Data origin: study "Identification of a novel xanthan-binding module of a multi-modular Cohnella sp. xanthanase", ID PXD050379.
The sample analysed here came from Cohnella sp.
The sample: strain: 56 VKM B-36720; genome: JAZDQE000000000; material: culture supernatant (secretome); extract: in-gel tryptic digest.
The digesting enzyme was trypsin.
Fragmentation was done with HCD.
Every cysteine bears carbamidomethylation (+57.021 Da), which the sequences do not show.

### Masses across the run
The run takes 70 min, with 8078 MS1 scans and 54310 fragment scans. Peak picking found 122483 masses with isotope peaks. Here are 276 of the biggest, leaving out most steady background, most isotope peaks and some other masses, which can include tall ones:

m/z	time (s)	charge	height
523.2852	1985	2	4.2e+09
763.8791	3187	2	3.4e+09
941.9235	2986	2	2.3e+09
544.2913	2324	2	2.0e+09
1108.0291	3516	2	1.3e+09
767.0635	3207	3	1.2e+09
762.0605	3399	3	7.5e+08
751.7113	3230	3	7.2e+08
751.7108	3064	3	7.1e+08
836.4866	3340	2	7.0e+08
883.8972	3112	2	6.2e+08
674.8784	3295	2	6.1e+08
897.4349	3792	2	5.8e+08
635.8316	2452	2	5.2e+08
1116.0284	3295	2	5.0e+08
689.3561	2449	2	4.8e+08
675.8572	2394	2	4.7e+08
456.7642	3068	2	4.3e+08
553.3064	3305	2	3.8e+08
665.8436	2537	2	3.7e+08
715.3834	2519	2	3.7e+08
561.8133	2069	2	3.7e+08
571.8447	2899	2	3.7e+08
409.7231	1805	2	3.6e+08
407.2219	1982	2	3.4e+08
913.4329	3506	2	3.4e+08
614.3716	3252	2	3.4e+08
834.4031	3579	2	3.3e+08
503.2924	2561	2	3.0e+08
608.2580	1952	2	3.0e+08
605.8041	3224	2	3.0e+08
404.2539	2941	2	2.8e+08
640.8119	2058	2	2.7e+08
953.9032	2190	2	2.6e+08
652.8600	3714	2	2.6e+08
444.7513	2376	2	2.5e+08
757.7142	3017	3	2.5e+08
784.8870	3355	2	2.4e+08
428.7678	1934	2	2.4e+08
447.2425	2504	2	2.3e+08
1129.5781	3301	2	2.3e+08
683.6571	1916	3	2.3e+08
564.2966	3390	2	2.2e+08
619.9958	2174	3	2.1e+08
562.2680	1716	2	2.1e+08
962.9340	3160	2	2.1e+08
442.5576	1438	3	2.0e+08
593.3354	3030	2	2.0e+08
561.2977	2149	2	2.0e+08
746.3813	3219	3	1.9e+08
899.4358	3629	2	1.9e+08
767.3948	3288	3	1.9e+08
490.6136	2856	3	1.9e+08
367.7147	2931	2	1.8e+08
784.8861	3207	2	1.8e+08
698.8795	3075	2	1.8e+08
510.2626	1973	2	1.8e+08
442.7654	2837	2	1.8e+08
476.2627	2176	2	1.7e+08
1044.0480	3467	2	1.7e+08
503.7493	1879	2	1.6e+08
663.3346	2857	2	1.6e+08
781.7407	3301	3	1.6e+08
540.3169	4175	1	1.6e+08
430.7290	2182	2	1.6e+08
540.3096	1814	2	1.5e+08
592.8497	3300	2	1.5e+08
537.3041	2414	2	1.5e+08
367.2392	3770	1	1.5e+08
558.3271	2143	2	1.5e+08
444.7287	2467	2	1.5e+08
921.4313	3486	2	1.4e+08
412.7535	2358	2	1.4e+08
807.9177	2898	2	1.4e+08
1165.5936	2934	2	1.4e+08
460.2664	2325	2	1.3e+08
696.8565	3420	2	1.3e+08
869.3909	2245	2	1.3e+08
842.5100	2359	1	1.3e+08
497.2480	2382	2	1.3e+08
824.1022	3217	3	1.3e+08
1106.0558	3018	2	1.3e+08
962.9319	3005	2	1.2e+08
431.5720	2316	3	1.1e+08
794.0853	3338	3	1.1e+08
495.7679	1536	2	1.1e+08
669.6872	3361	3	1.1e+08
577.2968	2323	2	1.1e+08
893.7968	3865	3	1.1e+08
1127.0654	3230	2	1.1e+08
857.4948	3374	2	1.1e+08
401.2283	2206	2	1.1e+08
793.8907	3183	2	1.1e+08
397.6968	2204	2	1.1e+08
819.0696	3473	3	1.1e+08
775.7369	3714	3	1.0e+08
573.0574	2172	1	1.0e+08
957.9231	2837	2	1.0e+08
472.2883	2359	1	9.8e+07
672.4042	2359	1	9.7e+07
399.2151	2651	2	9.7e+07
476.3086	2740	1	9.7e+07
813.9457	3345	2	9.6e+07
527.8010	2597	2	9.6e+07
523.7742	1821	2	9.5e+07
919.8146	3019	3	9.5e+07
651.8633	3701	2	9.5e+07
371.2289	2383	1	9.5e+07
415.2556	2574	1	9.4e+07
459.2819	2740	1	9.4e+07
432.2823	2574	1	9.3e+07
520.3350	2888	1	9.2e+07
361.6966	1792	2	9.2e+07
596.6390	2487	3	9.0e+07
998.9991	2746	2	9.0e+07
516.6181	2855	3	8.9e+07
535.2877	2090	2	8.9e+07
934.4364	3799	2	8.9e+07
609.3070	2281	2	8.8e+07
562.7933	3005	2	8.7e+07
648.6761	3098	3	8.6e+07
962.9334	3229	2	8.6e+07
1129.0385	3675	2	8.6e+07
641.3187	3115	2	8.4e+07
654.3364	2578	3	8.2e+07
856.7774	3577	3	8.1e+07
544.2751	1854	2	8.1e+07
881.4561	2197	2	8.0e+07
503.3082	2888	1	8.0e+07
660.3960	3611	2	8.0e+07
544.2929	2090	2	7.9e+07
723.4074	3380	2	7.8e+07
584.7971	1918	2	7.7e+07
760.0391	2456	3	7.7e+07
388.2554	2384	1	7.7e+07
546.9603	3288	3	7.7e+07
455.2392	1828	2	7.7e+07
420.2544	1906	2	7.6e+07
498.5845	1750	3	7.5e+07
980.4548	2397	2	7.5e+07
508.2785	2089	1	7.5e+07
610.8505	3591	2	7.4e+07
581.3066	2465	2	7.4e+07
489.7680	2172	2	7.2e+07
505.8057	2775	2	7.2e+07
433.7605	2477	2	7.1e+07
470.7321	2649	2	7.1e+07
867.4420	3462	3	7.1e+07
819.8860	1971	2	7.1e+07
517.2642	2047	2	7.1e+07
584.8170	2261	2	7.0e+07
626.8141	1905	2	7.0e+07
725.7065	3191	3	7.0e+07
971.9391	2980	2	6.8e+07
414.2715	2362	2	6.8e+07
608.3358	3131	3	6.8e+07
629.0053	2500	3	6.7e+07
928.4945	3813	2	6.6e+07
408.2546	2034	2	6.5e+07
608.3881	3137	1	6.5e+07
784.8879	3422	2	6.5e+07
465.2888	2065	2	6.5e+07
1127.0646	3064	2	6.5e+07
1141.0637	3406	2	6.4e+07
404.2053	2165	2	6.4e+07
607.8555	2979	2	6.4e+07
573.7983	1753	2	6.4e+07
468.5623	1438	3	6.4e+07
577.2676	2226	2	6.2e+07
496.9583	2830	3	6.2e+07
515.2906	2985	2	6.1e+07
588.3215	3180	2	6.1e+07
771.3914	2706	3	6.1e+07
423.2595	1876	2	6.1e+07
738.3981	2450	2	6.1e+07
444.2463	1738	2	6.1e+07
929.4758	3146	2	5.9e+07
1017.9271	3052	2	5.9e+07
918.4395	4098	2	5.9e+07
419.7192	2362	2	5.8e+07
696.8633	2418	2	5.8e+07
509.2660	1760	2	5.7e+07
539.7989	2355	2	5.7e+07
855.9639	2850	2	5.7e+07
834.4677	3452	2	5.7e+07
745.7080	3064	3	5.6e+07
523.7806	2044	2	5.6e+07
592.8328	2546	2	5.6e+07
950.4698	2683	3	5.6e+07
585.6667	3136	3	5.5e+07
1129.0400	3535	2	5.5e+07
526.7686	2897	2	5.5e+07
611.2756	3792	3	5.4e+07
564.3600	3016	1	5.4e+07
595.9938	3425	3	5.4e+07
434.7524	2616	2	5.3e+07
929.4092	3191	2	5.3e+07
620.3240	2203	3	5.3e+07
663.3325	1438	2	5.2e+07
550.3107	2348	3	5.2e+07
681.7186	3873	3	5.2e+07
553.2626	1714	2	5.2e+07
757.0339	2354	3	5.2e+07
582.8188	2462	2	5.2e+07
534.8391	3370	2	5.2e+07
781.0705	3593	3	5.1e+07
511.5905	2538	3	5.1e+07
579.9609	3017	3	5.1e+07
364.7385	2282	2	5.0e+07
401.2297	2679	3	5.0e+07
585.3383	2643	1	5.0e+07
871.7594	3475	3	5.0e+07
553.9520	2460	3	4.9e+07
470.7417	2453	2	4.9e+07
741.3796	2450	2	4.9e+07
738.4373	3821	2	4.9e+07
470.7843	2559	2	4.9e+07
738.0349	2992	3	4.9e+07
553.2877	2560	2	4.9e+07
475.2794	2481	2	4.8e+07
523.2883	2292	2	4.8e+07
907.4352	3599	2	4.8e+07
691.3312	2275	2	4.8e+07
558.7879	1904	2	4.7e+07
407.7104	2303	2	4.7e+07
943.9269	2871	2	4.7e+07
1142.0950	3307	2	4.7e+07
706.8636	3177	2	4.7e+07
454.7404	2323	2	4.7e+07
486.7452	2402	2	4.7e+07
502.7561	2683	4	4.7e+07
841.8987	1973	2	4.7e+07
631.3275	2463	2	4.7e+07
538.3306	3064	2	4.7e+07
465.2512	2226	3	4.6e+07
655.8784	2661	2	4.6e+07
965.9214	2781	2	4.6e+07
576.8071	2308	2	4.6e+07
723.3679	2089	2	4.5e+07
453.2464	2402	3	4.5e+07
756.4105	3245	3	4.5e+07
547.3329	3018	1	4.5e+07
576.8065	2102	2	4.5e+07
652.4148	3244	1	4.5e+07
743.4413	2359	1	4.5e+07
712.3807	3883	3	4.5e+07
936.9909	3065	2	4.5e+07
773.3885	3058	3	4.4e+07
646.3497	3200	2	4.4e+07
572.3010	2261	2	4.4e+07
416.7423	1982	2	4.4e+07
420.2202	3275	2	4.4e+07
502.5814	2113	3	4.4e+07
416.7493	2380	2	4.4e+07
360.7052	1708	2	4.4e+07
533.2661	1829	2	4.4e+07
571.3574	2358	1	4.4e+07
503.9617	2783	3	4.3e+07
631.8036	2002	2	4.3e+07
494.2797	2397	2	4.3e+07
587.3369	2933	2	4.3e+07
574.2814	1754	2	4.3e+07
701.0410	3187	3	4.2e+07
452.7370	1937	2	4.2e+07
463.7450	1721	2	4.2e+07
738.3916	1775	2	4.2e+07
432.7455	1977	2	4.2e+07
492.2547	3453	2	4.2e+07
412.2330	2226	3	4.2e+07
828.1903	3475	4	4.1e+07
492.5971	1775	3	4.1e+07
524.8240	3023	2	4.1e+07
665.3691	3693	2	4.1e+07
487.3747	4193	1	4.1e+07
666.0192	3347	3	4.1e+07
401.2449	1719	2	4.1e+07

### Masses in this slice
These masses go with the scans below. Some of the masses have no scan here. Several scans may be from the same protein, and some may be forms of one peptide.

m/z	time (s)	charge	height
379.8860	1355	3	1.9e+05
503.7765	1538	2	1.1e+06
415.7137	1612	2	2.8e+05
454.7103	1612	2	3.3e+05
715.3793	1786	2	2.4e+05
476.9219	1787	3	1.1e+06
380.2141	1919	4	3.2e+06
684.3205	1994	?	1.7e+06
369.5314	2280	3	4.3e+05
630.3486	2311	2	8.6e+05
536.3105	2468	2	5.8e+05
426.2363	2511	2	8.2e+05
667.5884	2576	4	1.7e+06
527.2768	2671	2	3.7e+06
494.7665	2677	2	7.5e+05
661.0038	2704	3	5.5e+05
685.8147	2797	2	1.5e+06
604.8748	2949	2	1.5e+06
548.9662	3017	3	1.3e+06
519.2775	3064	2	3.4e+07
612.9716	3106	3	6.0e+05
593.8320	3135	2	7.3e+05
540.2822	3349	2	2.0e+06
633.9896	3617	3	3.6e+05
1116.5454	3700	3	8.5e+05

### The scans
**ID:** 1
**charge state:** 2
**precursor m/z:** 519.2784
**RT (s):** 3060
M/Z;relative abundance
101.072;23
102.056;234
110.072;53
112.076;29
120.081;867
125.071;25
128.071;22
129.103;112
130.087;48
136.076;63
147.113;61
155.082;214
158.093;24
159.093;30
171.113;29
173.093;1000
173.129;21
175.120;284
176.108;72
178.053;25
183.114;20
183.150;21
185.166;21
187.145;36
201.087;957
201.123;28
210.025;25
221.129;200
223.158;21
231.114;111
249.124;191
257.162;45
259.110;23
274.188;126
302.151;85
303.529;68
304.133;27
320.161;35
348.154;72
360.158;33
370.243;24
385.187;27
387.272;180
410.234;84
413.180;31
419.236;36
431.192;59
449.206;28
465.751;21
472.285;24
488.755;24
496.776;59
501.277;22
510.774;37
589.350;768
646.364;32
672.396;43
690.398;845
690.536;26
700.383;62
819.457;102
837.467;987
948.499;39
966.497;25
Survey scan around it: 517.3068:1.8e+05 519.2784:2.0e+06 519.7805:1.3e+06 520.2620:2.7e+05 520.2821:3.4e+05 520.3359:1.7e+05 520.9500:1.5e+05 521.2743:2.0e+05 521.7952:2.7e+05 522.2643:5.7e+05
Top hit: AEFTAMLVR
Estimated confidence: very high
From: S-layer family protein (DFP98_14342, A0A3D9I0V4, Cohnella phaseoli)
Ion assignments:
- a2, 173.093
- y7, 837.467
- b2, 201.087
- Imm-F, 120.081
- y6, 690.398
- y5, 589.350
- y1, 175.120
- Imm-E, 102.056
- int(FT-CO), 221.129
- int(FT), 249.124
- y3, 387.272
- y2, 274.188
- int(FT-H2O), 231.114
- y7-H2O, 819.457
- y7-H2O++, 410.234
- b3, 348.154
- b4-H2O, 431.192
- y2-NH3, 257.162
- y8-H2O, 948.499
- y7++, 419.236
- a3, 320.161
- b4, 449.206
- int(TAM), 304.133
- y3-NH3, 370.243
- y1-NH3, 158.093

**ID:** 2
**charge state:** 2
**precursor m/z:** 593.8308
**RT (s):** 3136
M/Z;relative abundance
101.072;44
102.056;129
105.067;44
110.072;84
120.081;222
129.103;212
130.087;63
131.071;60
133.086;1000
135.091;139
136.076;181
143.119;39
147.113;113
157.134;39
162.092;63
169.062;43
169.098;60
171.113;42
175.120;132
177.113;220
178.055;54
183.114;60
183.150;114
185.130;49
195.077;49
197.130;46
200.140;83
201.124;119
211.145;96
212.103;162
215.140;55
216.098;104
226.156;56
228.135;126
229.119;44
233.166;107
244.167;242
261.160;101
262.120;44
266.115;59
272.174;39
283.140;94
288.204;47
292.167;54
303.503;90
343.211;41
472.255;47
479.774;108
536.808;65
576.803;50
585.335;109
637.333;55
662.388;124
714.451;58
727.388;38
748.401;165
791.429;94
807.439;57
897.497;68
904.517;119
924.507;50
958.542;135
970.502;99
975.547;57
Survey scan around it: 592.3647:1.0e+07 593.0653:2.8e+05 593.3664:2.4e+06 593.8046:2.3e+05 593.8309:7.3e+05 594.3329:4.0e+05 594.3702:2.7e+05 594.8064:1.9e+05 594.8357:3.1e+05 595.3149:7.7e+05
Top hit: NPALEGFTLPK
Estimated confidence: very high
From: Xylulose kinase (xylB, A0A3D9IQM7, Cohnella phaseoli)
Ion assignments:
- y2, 244.167
- Imm-F, 120.081
- y1-H2O, 129.103
- b2, 212.103
- Imm-E, 102.056
- y6, 662.388
- y8, 904.517
- y1, 147.113
- y7, 791.429
- b3, 283.140
- y10++, 536.808
- y1-NH3, 130.087
- b3-NH3, 266.115
- y9, 975.547
- y2-H2O, 226.156
- b2-NH3, 195.077

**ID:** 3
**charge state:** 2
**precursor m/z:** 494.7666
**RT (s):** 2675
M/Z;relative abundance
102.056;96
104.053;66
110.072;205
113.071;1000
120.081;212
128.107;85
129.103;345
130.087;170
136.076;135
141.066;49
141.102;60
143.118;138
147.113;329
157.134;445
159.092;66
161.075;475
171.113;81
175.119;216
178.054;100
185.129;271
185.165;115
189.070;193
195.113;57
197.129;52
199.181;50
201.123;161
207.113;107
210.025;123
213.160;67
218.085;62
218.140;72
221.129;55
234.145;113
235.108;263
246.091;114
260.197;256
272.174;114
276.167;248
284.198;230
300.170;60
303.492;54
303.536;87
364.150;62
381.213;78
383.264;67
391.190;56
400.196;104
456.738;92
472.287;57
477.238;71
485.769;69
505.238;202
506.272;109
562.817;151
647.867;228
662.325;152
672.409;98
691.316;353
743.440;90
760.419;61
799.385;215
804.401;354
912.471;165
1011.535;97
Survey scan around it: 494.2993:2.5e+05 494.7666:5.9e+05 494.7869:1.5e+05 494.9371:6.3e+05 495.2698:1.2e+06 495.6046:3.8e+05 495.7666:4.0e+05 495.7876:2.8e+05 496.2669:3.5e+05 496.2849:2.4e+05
Top hit: AILWNDTR
Estimated confidence: high
From: Xylulose kinase (xylB, A0A3D9IQM7, Cohnella phaseoli)
Ion assignments:
- a2, 157.134
- y6, 804.401
- y5, 691.316
- b2, 185.129
- y2, 276.167
- y1, 175.119
- y4, 505.238
- Imm-W, 159.092
- y3, 391.190
Likely also present: GMGLIVLHSGHFSK (3+), giving y1 147.113, b2 189.070, y2 234.145, b3 246.091, y3 381.213, y6 662.325, y7 799.385, y8 912.471, y9 1011.535

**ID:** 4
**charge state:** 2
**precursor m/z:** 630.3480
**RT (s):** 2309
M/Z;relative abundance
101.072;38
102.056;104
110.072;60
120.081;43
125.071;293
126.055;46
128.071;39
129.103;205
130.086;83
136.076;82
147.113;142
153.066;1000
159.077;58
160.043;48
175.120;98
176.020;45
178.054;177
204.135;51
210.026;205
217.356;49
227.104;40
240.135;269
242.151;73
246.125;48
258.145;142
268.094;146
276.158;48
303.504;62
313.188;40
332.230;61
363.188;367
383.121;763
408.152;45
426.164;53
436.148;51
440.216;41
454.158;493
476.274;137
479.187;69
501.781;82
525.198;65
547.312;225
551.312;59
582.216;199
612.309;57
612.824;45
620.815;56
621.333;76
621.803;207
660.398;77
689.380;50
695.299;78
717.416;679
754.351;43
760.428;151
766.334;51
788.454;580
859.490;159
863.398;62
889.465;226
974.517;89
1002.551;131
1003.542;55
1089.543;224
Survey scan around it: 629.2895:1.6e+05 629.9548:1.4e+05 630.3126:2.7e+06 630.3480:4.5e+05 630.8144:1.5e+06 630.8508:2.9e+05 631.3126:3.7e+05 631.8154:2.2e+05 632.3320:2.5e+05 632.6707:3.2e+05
Top hit: GTVIEAELDKGK
Estimated confidence: very high
From: Translation initiation factor IF-2 (infB, A0ABT6THF9, Cohnella hashimotonis)
Ion assignments:
- b3-H2O, 240.135
- y8, 889.465
- y1-H2O, 129.103
- y7, 760.428
- b3, 258.145
- y1, 147.113
- y9, 1002.551
- Imm-E, 102.056
- y1-NH3, 130.086
- y9++, 501.781
- y3, 332.230
- y10++, 551.312
- b2, 159.077
- y2, 204.135
- y6, 689.380

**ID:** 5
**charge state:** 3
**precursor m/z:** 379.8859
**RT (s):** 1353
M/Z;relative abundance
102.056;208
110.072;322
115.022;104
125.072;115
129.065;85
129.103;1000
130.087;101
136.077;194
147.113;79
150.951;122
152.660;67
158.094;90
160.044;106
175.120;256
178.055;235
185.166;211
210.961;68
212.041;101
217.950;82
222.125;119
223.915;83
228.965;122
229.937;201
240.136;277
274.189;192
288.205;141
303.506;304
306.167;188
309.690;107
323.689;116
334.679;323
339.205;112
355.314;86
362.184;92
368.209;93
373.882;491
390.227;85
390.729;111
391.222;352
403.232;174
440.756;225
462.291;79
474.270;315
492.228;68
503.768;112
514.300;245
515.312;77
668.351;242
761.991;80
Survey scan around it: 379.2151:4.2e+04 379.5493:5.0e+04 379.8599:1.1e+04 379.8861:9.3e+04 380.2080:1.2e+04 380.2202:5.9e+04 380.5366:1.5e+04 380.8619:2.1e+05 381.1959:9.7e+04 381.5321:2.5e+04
Top hit: EKVIGHAEVR
Estimated confidence: very high
From: Translation initiation factor IF-2 (infB, A0ABT6THF9, Cohnella hashimotonis)
Ion assignments:
- prec-H2O+++, 373.882
- y7++, 391.222
- y6++, 334.679
- Imm-H, 110.072
- y4, 474.270
- b2-H2O, 240.136
- y1, 175.120
- y6, 668.351
- y8++, 440.756
- a1, 102.056
- y2, 274.189
- y5++, 306.167
- y3, 403.232
- b6-H2O++, 323.689
- b3-H2O, 339.205
- b7++, 368.209
- y1-NH3, 158.094

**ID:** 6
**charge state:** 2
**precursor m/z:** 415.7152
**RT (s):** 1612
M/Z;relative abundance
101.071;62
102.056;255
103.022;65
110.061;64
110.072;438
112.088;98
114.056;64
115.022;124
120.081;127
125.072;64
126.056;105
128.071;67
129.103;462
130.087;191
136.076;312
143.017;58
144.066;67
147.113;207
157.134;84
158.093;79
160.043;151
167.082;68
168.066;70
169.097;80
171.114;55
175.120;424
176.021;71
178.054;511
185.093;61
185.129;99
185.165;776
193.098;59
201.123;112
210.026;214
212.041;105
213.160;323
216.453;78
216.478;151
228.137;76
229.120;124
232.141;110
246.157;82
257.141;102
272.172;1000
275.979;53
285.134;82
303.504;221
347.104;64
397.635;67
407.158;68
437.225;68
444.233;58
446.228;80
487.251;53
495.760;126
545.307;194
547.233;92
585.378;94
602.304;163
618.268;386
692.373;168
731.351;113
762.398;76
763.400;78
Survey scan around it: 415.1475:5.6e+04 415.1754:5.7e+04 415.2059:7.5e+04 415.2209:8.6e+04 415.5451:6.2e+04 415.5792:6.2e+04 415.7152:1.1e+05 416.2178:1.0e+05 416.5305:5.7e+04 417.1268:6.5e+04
Top hit: VLACDPR
Estimated confidence: very high
From: 2-hydroxyacid dehydrogenase (KB449_26355, A0ABT6TRD4, Cohnella hashimotonis)
Ion assignments:
- y2, 272.172
- a2, 185.165
- y1, 175.120
- y5, 618.268
- b2, 213.160
- y6, 731.351
- Imm-R-NH3, 112.088
- y4, 547.233
- y1-NH3, 158.093
- int(ACD), 347.104
- b4, 444.233

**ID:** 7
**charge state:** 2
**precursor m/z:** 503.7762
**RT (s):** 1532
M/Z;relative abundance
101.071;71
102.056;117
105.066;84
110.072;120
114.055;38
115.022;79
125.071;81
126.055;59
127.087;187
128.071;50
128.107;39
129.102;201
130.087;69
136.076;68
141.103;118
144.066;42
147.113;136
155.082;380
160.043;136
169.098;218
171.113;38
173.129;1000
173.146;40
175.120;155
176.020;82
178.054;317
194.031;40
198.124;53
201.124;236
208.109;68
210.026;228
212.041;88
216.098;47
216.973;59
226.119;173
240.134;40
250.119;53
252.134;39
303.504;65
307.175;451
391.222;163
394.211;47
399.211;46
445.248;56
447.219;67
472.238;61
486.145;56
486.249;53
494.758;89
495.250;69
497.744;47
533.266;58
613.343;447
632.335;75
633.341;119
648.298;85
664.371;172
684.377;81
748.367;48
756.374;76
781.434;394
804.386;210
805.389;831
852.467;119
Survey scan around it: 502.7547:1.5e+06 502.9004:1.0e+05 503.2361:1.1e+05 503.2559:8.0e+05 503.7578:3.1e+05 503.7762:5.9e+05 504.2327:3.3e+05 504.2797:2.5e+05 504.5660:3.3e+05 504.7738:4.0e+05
Top hit: GPAPAPAAAAGR
Estimated confidence: very high
From: Translation initiation factor IF-2 (infB, A0ABT6THF9, Cohnella hashimotonis)
Ion assignments:
- y7++, 307.175
- y7, 613.343
- y9, 781.434
- b2, 155.082
- a2, 127.087
- b3, 226.119
- y9++, 391.222
- y1, 175.120
- y10, 852.467
- b8, 633.341
- y8, 684.377
- b3-H2O, 208.109
- y5, 445.248
- a3, 198.124
- b5, 394.211
- int(APA), 240.134

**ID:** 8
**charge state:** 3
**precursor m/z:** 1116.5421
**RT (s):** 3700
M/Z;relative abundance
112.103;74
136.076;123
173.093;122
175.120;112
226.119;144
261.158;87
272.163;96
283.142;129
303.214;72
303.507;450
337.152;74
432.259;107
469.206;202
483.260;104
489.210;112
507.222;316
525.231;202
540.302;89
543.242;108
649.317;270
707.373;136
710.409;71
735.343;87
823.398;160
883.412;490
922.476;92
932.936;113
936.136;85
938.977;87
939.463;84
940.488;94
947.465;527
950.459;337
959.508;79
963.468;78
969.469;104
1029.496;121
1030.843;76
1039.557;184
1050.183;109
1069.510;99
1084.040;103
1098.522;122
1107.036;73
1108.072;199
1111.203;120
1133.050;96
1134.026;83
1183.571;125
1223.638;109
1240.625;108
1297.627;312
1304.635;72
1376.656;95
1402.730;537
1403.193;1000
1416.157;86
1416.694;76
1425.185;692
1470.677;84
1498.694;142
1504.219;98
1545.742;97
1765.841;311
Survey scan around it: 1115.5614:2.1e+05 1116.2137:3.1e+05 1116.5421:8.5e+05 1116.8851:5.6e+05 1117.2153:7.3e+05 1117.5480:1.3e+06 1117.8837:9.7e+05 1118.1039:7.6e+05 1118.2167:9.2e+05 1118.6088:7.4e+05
Top hit: EAGPSTPVEITGLTEVPQAGDPFMVFEDERK at M+1
Estimated confidence: high
From: Translation initiation factor IF-2 (infB, A0ABT6THF9, Cohnella hashimotonis)
Ion assignments:
- y15++, 883.412
- y10, 1297.627
- y15, 1765.841
- y10++, 649.317
- int(PQAGD), 469.206
- b6-H2O, 525.231
- y6, 823.398
- int(AGP), 226.119
- y21++, 1183.571
- a2, 173.093
- b6, 543.242
- y3, 432.259
- y20++, 1133.050
- int(ITG), 272.163
- int(PVEIT), 540.302
- y12++, 735.343
- b4-H2O, 337.152
- y2, 303.214
- y23++, 1304.635

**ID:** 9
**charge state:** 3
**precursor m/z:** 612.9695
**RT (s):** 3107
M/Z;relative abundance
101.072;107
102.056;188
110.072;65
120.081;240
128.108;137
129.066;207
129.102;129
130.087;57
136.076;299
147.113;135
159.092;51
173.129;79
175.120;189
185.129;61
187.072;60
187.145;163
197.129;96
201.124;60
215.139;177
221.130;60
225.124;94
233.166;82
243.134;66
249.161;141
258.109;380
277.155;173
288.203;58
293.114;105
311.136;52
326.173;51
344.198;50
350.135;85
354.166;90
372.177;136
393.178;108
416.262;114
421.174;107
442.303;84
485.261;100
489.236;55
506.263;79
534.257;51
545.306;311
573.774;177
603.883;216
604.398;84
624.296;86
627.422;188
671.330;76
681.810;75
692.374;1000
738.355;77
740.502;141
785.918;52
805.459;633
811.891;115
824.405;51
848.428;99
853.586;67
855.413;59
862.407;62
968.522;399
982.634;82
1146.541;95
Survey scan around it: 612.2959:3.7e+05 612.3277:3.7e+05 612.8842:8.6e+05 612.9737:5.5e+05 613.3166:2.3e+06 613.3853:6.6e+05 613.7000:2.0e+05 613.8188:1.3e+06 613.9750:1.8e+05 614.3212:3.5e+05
Top hit: ITFLDTPGHEAFTTMR
Estimated confidence: very high
From: Translation initiation factor IF-2 (infB, A0ABT6THF9, Cohnella hashimotonis)
Ion assignments:
- Imm-F, 120.081
- y1, 175.120
- Imm-E, 102.056
- b2, 215.139
- y10++, 573.774
- a2, 187.145
- y14++, 811.891
- b2-H2O, 197.129
- y10, 1146.541
- y11++, 624.296
- y13++, 738.355
- y12++, 681.810
- Imm-H, 110.072
- y15++, 862.407
- y7, 855.413
- b3-H2O, 344.198
Likely also present: AGEYLFEQIR (2+), giving b2 129.066, b3 258.109, y2 288.203, y3 416.262, b4 421.174, b5 534.257, y4 545.306, y5 692.374, y6 805.459, y7 968.522

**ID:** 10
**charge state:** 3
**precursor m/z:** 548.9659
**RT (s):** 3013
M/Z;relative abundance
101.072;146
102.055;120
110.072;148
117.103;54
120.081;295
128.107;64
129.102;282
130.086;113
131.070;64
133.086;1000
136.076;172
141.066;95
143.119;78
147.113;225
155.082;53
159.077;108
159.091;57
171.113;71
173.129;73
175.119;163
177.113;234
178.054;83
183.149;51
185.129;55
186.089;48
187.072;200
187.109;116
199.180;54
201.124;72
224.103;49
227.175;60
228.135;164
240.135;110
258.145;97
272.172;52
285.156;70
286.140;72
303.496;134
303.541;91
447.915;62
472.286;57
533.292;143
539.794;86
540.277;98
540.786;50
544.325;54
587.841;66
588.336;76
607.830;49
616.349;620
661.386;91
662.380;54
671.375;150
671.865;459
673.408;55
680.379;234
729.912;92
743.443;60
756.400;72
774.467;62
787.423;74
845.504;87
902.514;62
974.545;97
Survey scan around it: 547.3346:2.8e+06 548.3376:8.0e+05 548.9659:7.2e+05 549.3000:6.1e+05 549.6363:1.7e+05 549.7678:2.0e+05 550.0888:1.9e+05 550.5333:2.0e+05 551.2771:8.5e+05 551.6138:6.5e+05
Top hit: ADVQGSLEALKGSLEK
Estimated confidence: very high
From: Translation initiation factor IF-2 (infB, A0ABT6THF9, Cohnella hashimotonis)
Ion assignments:
- y12++, 616.349
- y13-NH3++, 671.865
- y1-H2O, 129.102
- y13++, 680.379
- y1, 147.113
- b2, 187.072
- y13-H2O++, 671.375
- Imm-Q, 101.072
- y5, 533.292
- Imm-E, 102.055
- y1-NH3, 130.086
- a2, 159.077
- a3, 258.145
- y9, 974.545
- y14++, 729.912
- y6, 661.386
- y8, 845.504
- y15++, 787.423
- b3, 286.140
- int(VQG), 285.156
- y11++, 587.841
- y7, 774.467
- y10++, 544.325
- y12-NH3++, 607.830

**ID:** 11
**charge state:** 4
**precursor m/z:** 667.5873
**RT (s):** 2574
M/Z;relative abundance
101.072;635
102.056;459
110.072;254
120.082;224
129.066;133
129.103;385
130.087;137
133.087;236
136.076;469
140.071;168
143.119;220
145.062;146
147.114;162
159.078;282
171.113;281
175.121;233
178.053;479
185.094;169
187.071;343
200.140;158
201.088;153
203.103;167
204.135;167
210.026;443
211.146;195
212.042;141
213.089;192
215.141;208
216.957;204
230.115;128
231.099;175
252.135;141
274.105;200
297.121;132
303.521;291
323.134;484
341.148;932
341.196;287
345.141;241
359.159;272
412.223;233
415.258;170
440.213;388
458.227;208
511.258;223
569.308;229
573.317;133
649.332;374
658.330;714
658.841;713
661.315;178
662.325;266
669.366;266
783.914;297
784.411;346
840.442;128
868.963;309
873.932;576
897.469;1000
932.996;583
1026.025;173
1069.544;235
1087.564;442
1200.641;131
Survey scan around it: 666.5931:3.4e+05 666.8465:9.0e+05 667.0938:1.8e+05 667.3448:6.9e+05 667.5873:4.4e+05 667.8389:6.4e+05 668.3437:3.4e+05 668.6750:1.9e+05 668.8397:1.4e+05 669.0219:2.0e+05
Top hit: ETQVASGEAGGITQHIGAYQVEVHGK at M+1
Estimated confidence: very high
From: Translation initiation factor IF-2 (infB, A0ABT6THF9, Cohnella hashimotonis)
Ion assignments:
- y17++, 897.469
- b3-H2O, 341.148
- Imm-Q, 101.072
- y18++, 932.996
- Imm-Y, 136.076
- a1, 102.056
- y10, 1087.564
- b4-H2O, 440.213
- y1-H2O, 129.103
- y14++ iso1, 784.411
- int(GE), 187.071
- y16++, 868.963
- y14++, 783.914
- y3, 341.196
- int(AS), 159.078
- int(VA), 171.113
- b3, 359.159
- Imm-H, 110.072
- int(ASGE), 345.141
- y21++, 1069.544
- y5, 569.308
- b5-H2O, 511.258
- int(VA-CO), 143.119
- b4, 458.227
- int(IT), 215.141
- int(SGE), 274.105
- b2-H2O, 213.089
- b2, 231.099
- y20++, 1026.025
- a2, 203.103
- y2, 204.135
- y1, 147.114
- int(EA), 201.088
- int(SG), 145.062
- y1-NH3, 130.087
- int(AG), 129.066
- y11, 1200.641
- y15++, 840.442
- int(TQ), 230.115

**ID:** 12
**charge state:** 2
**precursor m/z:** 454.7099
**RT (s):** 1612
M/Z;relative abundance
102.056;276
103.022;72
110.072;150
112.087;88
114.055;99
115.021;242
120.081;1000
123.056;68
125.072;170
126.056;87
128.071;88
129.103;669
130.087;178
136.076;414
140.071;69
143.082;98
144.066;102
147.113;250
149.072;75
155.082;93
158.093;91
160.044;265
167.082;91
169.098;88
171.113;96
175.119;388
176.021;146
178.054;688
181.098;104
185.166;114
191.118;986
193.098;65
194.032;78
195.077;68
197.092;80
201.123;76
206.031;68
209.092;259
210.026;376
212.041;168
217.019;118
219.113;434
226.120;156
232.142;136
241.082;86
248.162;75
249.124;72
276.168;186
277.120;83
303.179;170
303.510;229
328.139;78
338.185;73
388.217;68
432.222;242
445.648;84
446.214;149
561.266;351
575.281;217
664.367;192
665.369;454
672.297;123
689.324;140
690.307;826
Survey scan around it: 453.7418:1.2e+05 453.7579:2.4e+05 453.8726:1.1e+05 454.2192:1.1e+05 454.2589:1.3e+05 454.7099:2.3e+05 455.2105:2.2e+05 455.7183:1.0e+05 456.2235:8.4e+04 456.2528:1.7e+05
Top hit: AFEEEAGR
Estimated confidence: high
From: ATP phosphoribosyltransferase regulatory subunit (hisZ, A0ABT6TPP9, Cohnella hashimotonis)
Ion assignments:
- Imm-F, 120.081
- a2, 191.118
- y6, 690.307
- b2, 219.113
- y1, 175.119
- y5, 561.266
- Imm-E, 102.056
- y4, 432.222
- y3, 303.179
- y2, 232.142
- y6-H2O, 672.297
- y1-NH3, 158.093
- Imm-R-NH3, 112.087

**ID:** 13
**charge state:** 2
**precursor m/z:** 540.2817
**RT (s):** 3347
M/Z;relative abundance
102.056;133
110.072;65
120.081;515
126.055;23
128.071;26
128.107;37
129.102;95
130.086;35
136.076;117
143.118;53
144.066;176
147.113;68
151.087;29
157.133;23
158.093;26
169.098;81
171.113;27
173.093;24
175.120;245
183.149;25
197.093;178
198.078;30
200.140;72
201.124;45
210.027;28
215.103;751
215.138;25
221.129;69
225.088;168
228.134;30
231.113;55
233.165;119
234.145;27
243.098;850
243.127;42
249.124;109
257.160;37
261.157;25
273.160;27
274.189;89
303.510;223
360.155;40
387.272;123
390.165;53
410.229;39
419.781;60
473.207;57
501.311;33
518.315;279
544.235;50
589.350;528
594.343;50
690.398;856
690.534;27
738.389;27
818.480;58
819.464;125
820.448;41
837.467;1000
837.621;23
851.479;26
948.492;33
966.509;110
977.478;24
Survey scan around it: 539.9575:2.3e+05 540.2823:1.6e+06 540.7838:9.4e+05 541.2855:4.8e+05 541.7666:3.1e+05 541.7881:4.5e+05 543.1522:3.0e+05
Relative to scan 1, this peptide measures about 42.01 Da heavier. Recurring here: scan 1's y1, y2, y3, y5, y6 and y7. Shifted by that mass: that scan's b2 to 243.098, b3 to 390.165.
Top hit: (+42.01)-AEFTAMLVR
Estimated confidence: high
From: S-layer family protein (DFP98_14342, A0A3D9I0V4, Cohnella phaseoli)
Ion assignments:
- y7, 837.467
- y6, 690.398
- b2, 243.098
- a2, 215.103
- y5, 589.350
- Imm-F, 120.081
- y4, 518.315
- y1, 175.120
- b2-H2O, 225.088
- Imm-E, 102.056
- y3, 387.272
- y8, 966.509
- int(FT), 249.124
- y2, 274.189
- int(FT-CO), 221.129
- b4-H2O, 473.207
- int(FT-H2O), 231.113
- b3, 390.165
- y7-NH3, 820.448
- y7-H2O++, 410.229
- y2-NH3, 257.160
- y8-H2O, 948.492
- y1-NH3, 158.093
- int(TA), 173.093

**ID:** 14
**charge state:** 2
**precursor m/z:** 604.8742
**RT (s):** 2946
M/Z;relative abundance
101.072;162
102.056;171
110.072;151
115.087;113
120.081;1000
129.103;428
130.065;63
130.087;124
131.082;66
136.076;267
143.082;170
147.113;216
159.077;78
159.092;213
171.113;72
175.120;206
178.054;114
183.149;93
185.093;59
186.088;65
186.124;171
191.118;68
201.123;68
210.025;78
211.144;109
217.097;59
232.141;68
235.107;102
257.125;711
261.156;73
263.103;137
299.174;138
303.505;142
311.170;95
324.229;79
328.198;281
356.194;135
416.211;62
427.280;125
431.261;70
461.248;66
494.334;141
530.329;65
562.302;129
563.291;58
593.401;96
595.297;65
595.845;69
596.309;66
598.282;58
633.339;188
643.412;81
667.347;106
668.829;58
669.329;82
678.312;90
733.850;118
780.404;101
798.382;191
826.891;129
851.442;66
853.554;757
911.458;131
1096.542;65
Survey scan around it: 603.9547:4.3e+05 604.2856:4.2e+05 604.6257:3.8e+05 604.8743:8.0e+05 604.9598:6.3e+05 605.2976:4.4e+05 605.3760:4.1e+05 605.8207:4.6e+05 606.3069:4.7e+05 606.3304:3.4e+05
Top hit: AANVPIIVAVNK
Estimated confidence: very high
From: Translation initiation factor IF-2 (infB, A0ABT6THF9, Cohnella hashimotonis)
Ion assignments:
- y8, 853.554
- b3, 257.125
- y1-H2O, 129.103
- a4, 328.198
- y1, 147.113
- b2, 143.082
- int(PIIVA), 494.334
- b4, 356.194
- y8++, 427.280
- y1-NH3, 130.087
- a2, 115.087
- int(PIIVAV), 593.401
- int(NVP), 311.170
- y6, 643.412
- int(PII), 324.229
- y2, 261.156
- y4, 431.261
- y5, 530.329

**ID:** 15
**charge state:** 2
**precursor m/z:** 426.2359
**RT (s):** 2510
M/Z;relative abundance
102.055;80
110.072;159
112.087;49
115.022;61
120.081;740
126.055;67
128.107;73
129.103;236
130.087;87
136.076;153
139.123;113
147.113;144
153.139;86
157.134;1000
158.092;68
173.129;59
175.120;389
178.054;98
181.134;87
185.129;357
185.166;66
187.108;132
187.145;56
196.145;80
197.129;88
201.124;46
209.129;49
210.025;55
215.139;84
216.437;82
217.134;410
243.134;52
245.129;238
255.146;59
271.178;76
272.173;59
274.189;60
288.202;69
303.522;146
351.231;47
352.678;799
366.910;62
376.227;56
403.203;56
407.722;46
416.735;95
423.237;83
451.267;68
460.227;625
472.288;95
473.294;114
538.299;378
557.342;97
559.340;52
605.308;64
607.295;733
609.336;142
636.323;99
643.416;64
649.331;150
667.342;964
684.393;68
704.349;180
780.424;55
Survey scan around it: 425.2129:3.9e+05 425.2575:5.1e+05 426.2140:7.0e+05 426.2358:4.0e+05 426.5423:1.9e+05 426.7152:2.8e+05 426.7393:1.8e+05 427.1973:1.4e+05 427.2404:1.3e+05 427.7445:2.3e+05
Top hit: ALESYLR
Estimated confidence: very high
From: Transglutaminase domain-containing protein (KB449_17200, A0ABT6TIQ5, Cohnella hashimotonis)
Ion assignments:
- a2, 157.134
- y5, 667.342
- y1, 175.120
- y4, 538.299
- b2, 185.129
- Imm-Y, 136.076
- y5-H2O, 649.331
- Imm-E, 102.055
- y2-NH3, 271.178
- y2, 288.202
- y1-NH3, 158.092
- y3, 451.267
- y6, 780.424
- Imm-R-NH3, 112.087

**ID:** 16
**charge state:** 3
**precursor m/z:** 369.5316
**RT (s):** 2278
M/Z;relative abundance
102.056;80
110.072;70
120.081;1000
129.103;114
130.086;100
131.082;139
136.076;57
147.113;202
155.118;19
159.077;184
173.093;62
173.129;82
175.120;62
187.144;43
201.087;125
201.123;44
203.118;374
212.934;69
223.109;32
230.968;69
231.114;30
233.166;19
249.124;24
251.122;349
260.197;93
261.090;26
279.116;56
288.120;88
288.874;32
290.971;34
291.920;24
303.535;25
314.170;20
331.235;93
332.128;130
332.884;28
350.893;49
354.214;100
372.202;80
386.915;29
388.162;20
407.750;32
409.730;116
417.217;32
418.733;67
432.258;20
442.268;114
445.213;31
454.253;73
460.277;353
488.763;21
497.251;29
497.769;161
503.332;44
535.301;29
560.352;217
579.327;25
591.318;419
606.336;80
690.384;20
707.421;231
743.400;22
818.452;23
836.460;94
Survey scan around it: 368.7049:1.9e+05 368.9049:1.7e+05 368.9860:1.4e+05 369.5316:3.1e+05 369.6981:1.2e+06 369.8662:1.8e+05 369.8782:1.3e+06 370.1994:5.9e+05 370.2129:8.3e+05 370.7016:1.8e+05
Top hit: LSYHANVFR
Estimated confidence: very high
From: ATP phosphoribosyltransferase regulatory subunit (hisZ, A0ABT6TPP9, Cohnella hashimotonis)
Ion assignments:
- Imm-F, 120.081
- b4++, 251.122
- a2, 173.129
- y6++, 372.202
- y5, 606.336
- Imm-H, 110.072
- y1, 175.120
- Imm-Y, 136.076
- b2, 201.123
- y7-NH3++, 445.213
- y8++, 497.251
- y4, 535.301
- y6, 743.400
- int(SYH), 388.162

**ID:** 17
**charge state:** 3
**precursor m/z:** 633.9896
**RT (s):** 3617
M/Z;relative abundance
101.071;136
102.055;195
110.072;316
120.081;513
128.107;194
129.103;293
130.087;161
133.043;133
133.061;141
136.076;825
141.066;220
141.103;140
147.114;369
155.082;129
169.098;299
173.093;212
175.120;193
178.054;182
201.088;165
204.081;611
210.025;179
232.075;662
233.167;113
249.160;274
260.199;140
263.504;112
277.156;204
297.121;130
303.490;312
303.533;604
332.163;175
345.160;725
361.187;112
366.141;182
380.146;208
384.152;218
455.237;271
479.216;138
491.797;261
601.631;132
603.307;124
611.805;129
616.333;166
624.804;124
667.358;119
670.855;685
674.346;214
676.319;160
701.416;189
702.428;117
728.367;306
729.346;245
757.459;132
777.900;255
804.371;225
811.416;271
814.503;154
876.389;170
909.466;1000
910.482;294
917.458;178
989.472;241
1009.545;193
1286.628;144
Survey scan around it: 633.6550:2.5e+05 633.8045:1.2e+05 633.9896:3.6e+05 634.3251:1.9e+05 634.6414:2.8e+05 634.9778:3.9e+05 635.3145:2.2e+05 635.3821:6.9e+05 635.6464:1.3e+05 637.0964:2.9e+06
Top hit: CALVDPYAVVHAIEEGR at M+1
Estimated confidence: very high
From: 2-hydroxyacid dehydrogenase (KB449_26355, A0ABT6TRD4, Cohnella hashimotonis)
Ion assignments:
- Imm-Y, 136.076
- b3, 345.160
- y12++, 670.855
- b2, 232.075
- a2, 204.081
- Imm-H, 110.072
- y13++, 728.367
- y8, 910.482
- y7, 811.416
- y14++, 777.900
- b9, 989.472
- y6, 674.346
- Imm-E, 102.055
- y9, 1009.545
- y1, 175.120
- int(PYA), 332.163
- a1, 133.043
- y5, 603.307
- int(PYAVVH), 667.358
- y3, 361.187

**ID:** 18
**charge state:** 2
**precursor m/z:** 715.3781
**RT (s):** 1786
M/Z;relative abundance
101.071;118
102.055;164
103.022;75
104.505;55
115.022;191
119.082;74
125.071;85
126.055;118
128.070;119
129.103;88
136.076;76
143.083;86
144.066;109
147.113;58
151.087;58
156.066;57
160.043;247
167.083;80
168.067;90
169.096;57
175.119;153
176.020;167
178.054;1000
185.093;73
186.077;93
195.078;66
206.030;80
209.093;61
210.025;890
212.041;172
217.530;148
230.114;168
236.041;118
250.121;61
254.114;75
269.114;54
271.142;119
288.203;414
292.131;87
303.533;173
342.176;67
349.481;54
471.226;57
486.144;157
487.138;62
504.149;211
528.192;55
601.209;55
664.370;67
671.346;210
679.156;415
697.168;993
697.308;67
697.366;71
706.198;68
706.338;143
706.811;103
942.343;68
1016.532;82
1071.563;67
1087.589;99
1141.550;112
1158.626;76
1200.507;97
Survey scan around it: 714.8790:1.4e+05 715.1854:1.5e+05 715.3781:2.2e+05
Top hit: AAQAAEQEKVDLR at M+1
Estimated confidence: moderate
From: Translation initiation factor IF-2 (infB, A0ABT6THF9, Cohnella hashimotonis), if the peptide is right
Ion assignments:
- y2, 288.203
- Imm-E, 102.055
- y1, 175.119
- b3, 271.142
- Imm-Q, 101.071
- b11, 1141.550
- y9, 1087.589
- b2, 143.083
- b2-H2O, 125.071
- y8, 1016.532
- y10, 1158.626
- b3-NH3, 254.114
- b4, 342.176

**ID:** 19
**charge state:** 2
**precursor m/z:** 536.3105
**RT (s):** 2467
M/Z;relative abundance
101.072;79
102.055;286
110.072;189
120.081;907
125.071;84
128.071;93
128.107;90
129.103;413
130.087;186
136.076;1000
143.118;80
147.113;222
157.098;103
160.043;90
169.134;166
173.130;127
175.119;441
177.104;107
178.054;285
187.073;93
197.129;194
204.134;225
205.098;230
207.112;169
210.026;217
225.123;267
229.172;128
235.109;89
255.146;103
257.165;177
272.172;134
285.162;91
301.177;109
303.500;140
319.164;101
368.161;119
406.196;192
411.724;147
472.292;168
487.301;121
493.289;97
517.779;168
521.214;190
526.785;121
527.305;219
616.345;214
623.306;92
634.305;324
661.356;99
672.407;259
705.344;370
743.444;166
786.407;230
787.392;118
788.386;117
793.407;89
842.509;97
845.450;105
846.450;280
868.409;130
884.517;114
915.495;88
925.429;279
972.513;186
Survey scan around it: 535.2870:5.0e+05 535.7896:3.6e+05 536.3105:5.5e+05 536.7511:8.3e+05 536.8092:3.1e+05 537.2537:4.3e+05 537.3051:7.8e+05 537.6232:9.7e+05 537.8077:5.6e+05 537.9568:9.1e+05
Top hit: unassigned

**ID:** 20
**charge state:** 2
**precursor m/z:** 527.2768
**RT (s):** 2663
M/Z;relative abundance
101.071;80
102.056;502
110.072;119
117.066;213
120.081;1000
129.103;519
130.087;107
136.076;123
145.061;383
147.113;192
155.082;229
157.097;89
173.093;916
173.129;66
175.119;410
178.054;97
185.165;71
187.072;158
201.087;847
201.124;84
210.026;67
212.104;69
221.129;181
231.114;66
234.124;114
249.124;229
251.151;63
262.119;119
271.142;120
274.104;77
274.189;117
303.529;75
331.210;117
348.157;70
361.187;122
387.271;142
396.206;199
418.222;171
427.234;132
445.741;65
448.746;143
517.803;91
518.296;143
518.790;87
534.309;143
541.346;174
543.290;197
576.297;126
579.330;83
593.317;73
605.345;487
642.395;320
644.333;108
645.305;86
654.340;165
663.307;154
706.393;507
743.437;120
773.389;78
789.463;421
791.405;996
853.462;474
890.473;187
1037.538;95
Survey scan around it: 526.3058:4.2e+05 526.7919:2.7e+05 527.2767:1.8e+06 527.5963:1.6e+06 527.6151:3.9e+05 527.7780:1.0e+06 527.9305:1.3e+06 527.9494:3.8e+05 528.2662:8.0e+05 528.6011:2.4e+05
Against scan 1, this peptide measures about 16.00 Da heavier. Recurring here: scan 1's b2, b3, y1, y2 and y3. Moved by the same mass, divided by the ion's charge: that scan's y5 to 605.345, y6 to 706.393, y7 to 853.462, y7++ to 427.234.
Top hit: AEFTAM(+15.99)LVR
Estimated confidence: very high
From: S-layer family protein (DFP98_14342, A0A3D9I0V4, Cohnella phaseoli)
Ion assignments:
- Imm-F, 120.081
- a2, 173.093
- b2, 201.087
- y6, 706.393
- Imm-E, 102.056
- y5, 605.345
- y7, 853.462
- y7-CH4SO, 789.463
- y1, 175.119
- y6-CH4SO, 642.395
- y5-CH4SO, 541.346
- y4, 534.309
- y3, 387.271
- y7++, 427.234
- y2, 274.189
- b3, 348.157

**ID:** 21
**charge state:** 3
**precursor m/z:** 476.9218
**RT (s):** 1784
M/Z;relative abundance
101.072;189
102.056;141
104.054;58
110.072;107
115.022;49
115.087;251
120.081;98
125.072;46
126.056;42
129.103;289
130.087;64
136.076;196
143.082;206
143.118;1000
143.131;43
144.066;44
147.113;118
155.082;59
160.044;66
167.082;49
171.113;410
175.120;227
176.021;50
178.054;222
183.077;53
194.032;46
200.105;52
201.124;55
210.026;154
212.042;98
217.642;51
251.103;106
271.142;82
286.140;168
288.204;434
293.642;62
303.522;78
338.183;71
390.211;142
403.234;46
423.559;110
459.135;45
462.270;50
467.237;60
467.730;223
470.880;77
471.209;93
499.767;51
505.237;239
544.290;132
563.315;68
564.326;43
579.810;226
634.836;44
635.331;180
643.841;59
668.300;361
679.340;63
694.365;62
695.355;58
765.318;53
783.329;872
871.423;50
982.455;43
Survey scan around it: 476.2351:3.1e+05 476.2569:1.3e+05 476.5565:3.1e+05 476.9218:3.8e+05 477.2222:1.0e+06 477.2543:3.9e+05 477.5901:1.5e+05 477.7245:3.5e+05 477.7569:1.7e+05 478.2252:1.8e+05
Top hit: AAQAAEQEKVDLR
Estimated confidence: very high
From: Translation initiation factor IF-2 (infB, A0ABT6THF9, Cohnella hashimotonis)
Ion assignments:
- y2, 288.204
- a2, 115.087
- y1, 175.120
- y10++, 579.810
- b2, 143.082
- Imm-Q, 101.072
- y11-NH3++, 635.331
- Imm-E, 102.056
- y9++, 544.290
- b3, 271.142
- y11++, 643.841
- y8-H2O++, 499.767
- y3, 403.234
- b2-H2O, 125.072
- y11-H2O++, 634.836

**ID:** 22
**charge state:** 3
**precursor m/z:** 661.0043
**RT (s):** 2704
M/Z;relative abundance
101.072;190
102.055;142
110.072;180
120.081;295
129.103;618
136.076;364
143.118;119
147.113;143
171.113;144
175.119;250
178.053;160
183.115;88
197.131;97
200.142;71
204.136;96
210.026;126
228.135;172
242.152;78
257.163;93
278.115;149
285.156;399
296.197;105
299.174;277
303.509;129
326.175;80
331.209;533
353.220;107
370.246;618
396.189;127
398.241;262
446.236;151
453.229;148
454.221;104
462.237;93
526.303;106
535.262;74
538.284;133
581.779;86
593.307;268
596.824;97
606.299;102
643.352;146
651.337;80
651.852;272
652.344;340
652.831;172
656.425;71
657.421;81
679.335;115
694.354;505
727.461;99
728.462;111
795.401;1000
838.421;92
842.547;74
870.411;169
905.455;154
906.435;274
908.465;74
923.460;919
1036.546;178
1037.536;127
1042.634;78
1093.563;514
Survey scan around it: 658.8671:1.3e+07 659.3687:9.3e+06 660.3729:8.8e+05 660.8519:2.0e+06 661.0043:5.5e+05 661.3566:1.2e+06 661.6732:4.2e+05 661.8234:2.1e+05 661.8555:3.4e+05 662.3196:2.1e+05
Top hit: KITFLDTPGHEAFTTM(+15.99)R
Estimated confidence: low
From: Translation initiation factor IF-2 (infB, A0ABT6THF9, Cohnella hashimotonis), if the peptide is right
Ion assignments:
- b10-NH3, 1093.563
- Imm-F, 120.081
- y1, 175.119
- Imm-H, 110.072
- y15++, 870.411
- Imm-E, 102.055
- y10++, 581.779

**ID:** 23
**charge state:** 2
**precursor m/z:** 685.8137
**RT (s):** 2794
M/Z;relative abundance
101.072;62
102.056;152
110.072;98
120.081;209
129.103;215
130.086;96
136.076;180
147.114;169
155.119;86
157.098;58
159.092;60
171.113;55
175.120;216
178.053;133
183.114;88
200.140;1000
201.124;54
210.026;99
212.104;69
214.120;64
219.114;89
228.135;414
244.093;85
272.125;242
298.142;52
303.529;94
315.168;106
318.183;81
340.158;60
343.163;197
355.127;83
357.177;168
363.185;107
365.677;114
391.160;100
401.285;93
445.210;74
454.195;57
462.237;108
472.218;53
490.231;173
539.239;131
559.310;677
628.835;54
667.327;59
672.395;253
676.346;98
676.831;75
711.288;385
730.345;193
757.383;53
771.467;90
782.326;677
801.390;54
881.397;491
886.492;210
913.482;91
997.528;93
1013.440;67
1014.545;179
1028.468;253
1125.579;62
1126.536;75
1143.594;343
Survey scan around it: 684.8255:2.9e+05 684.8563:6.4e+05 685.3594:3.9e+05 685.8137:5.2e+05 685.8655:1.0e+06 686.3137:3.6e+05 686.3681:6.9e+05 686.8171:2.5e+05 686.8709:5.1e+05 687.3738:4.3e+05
Top hit: VGDAFVAGDCFGR
Estimated confidence: very high
From: Translation initiation factor IF-2 (infB, A0ABT6THF9, Cohnella hashimotonis)
Ion assignments:
- y7, 782.326
- y8, 881.397
- int(VAG), 228.135
- y6, 711.288
- y9, 1028.468
- b3, 272.125
- y1, 175.120
- a2, 129.103
- Imm-F, 120.081
- b4, 343.163
- b5, 490.231
- y4, 539.239
- a5, 462.237
- a4, 315.168
- int(GDAF), 391.160
- int(GDA), 244.093
- int(AFV), 318.183
- b2, 157.098
- b5-H2O, 472.218

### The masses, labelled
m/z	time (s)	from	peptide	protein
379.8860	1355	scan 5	EKVIGHAEVR	infB
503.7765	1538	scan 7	GPAPAPAAAAGR	infB
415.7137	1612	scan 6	VLACDPR	2-hydroxyacid dehydrogenase (A0ABT6TRD4)
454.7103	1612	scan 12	AFEEEAGR	hisZ
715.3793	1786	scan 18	AAQAAEQEKVDLR at M+1 (uncertain)	infB, if the peptide is right
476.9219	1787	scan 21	AAQAAEQEKVDLR	infB
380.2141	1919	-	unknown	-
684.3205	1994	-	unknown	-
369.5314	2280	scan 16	LSYHANVFR	hisZ
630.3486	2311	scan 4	GTVIEAELDKGK	infB
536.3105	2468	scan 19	unknown	-
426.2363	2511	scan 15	ALESYLR	Transglutaminase domain-containing protein (A0ABT6TIQ5)
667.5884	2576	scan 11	ETQVASGEAGGITQHIGAYQVEVHGK at M+1	infB
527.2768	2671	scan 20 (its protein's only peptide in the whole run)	AEFTAM(+15.99)LVR	S-layer family protein (A0A3D9I0V4) (rests on one peptide)
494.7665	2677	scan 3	AILWNDTR	xylB
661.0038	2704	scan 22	KITFLDTPGHEAFTTM(+15.99)R (uncertain)	infB, if the peptide is right
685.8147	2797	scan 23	VGDAFVAGDCFGR	infB
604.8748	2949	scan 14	AANVPIIVAVNK	infB
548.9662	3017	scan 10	ADVQGSLEALKGSLEK	infB
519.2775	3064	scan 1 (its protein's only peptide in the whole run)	AEFTAMLVR	S-layer family protein (A0A3D9I0V4) (rests on one peptide)
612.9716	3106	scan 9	ITFLDTPGHEAFTTMR	infB
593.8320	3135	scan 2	NPALEGFTLPK	xylB
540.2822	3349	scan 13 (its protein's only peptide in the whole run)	(+42.01)-AEFTAMLVR	S-layer family protein (A0A3D9I0V4) (rests on one peptide)
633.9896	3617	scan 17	CALVDPYAVVHAIEEGR at M+1	2-hydroxyacid dehydrogenase (A0ABT6TRD4)
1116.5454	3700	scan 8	EAGPSTPVEITGLTEVPQAGDPFMVFEDERK at M+1	infB

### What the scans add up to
- Scans 2 and 3: 2 peptides of Xylulose kinase (xylB, A0A3D9IQM7, Cohnella phaseoli). These scans cover residues 97-104 and 126-136 of its 498 residues.
- Scans 4, 5, 7, 8, 9, 10, 11, 14, 21 and 23: 10 peptides of Translation initiation factor IF-2 (infB, A0ABT6THF9, Cohnella hashimotonis). These scans cover residues 361-372, 559-584, 586-601, 634-645, 713-724, 739-751, 765-795, 841-856, 900-912 and 938-947 of its 1033 residues. Scans 18 and 22 may belong here too.
- Scans 6 and 17: 2 peptides of 2-hydroxyacid dehydrogenase (KB449_26355, A0ABT6TRD4, Cohnella hashimotonis). These scans cover residues 178-184 and 240-256 of its 321 residues.
- Scans 12 and 16: 2 peptides of ATP phosphoribosyltransferase regulatory subunit (hisZ, A0ABT6TPP9, Cohnella hashimotonis). These scans cover residues 103-119 of its 416 residues.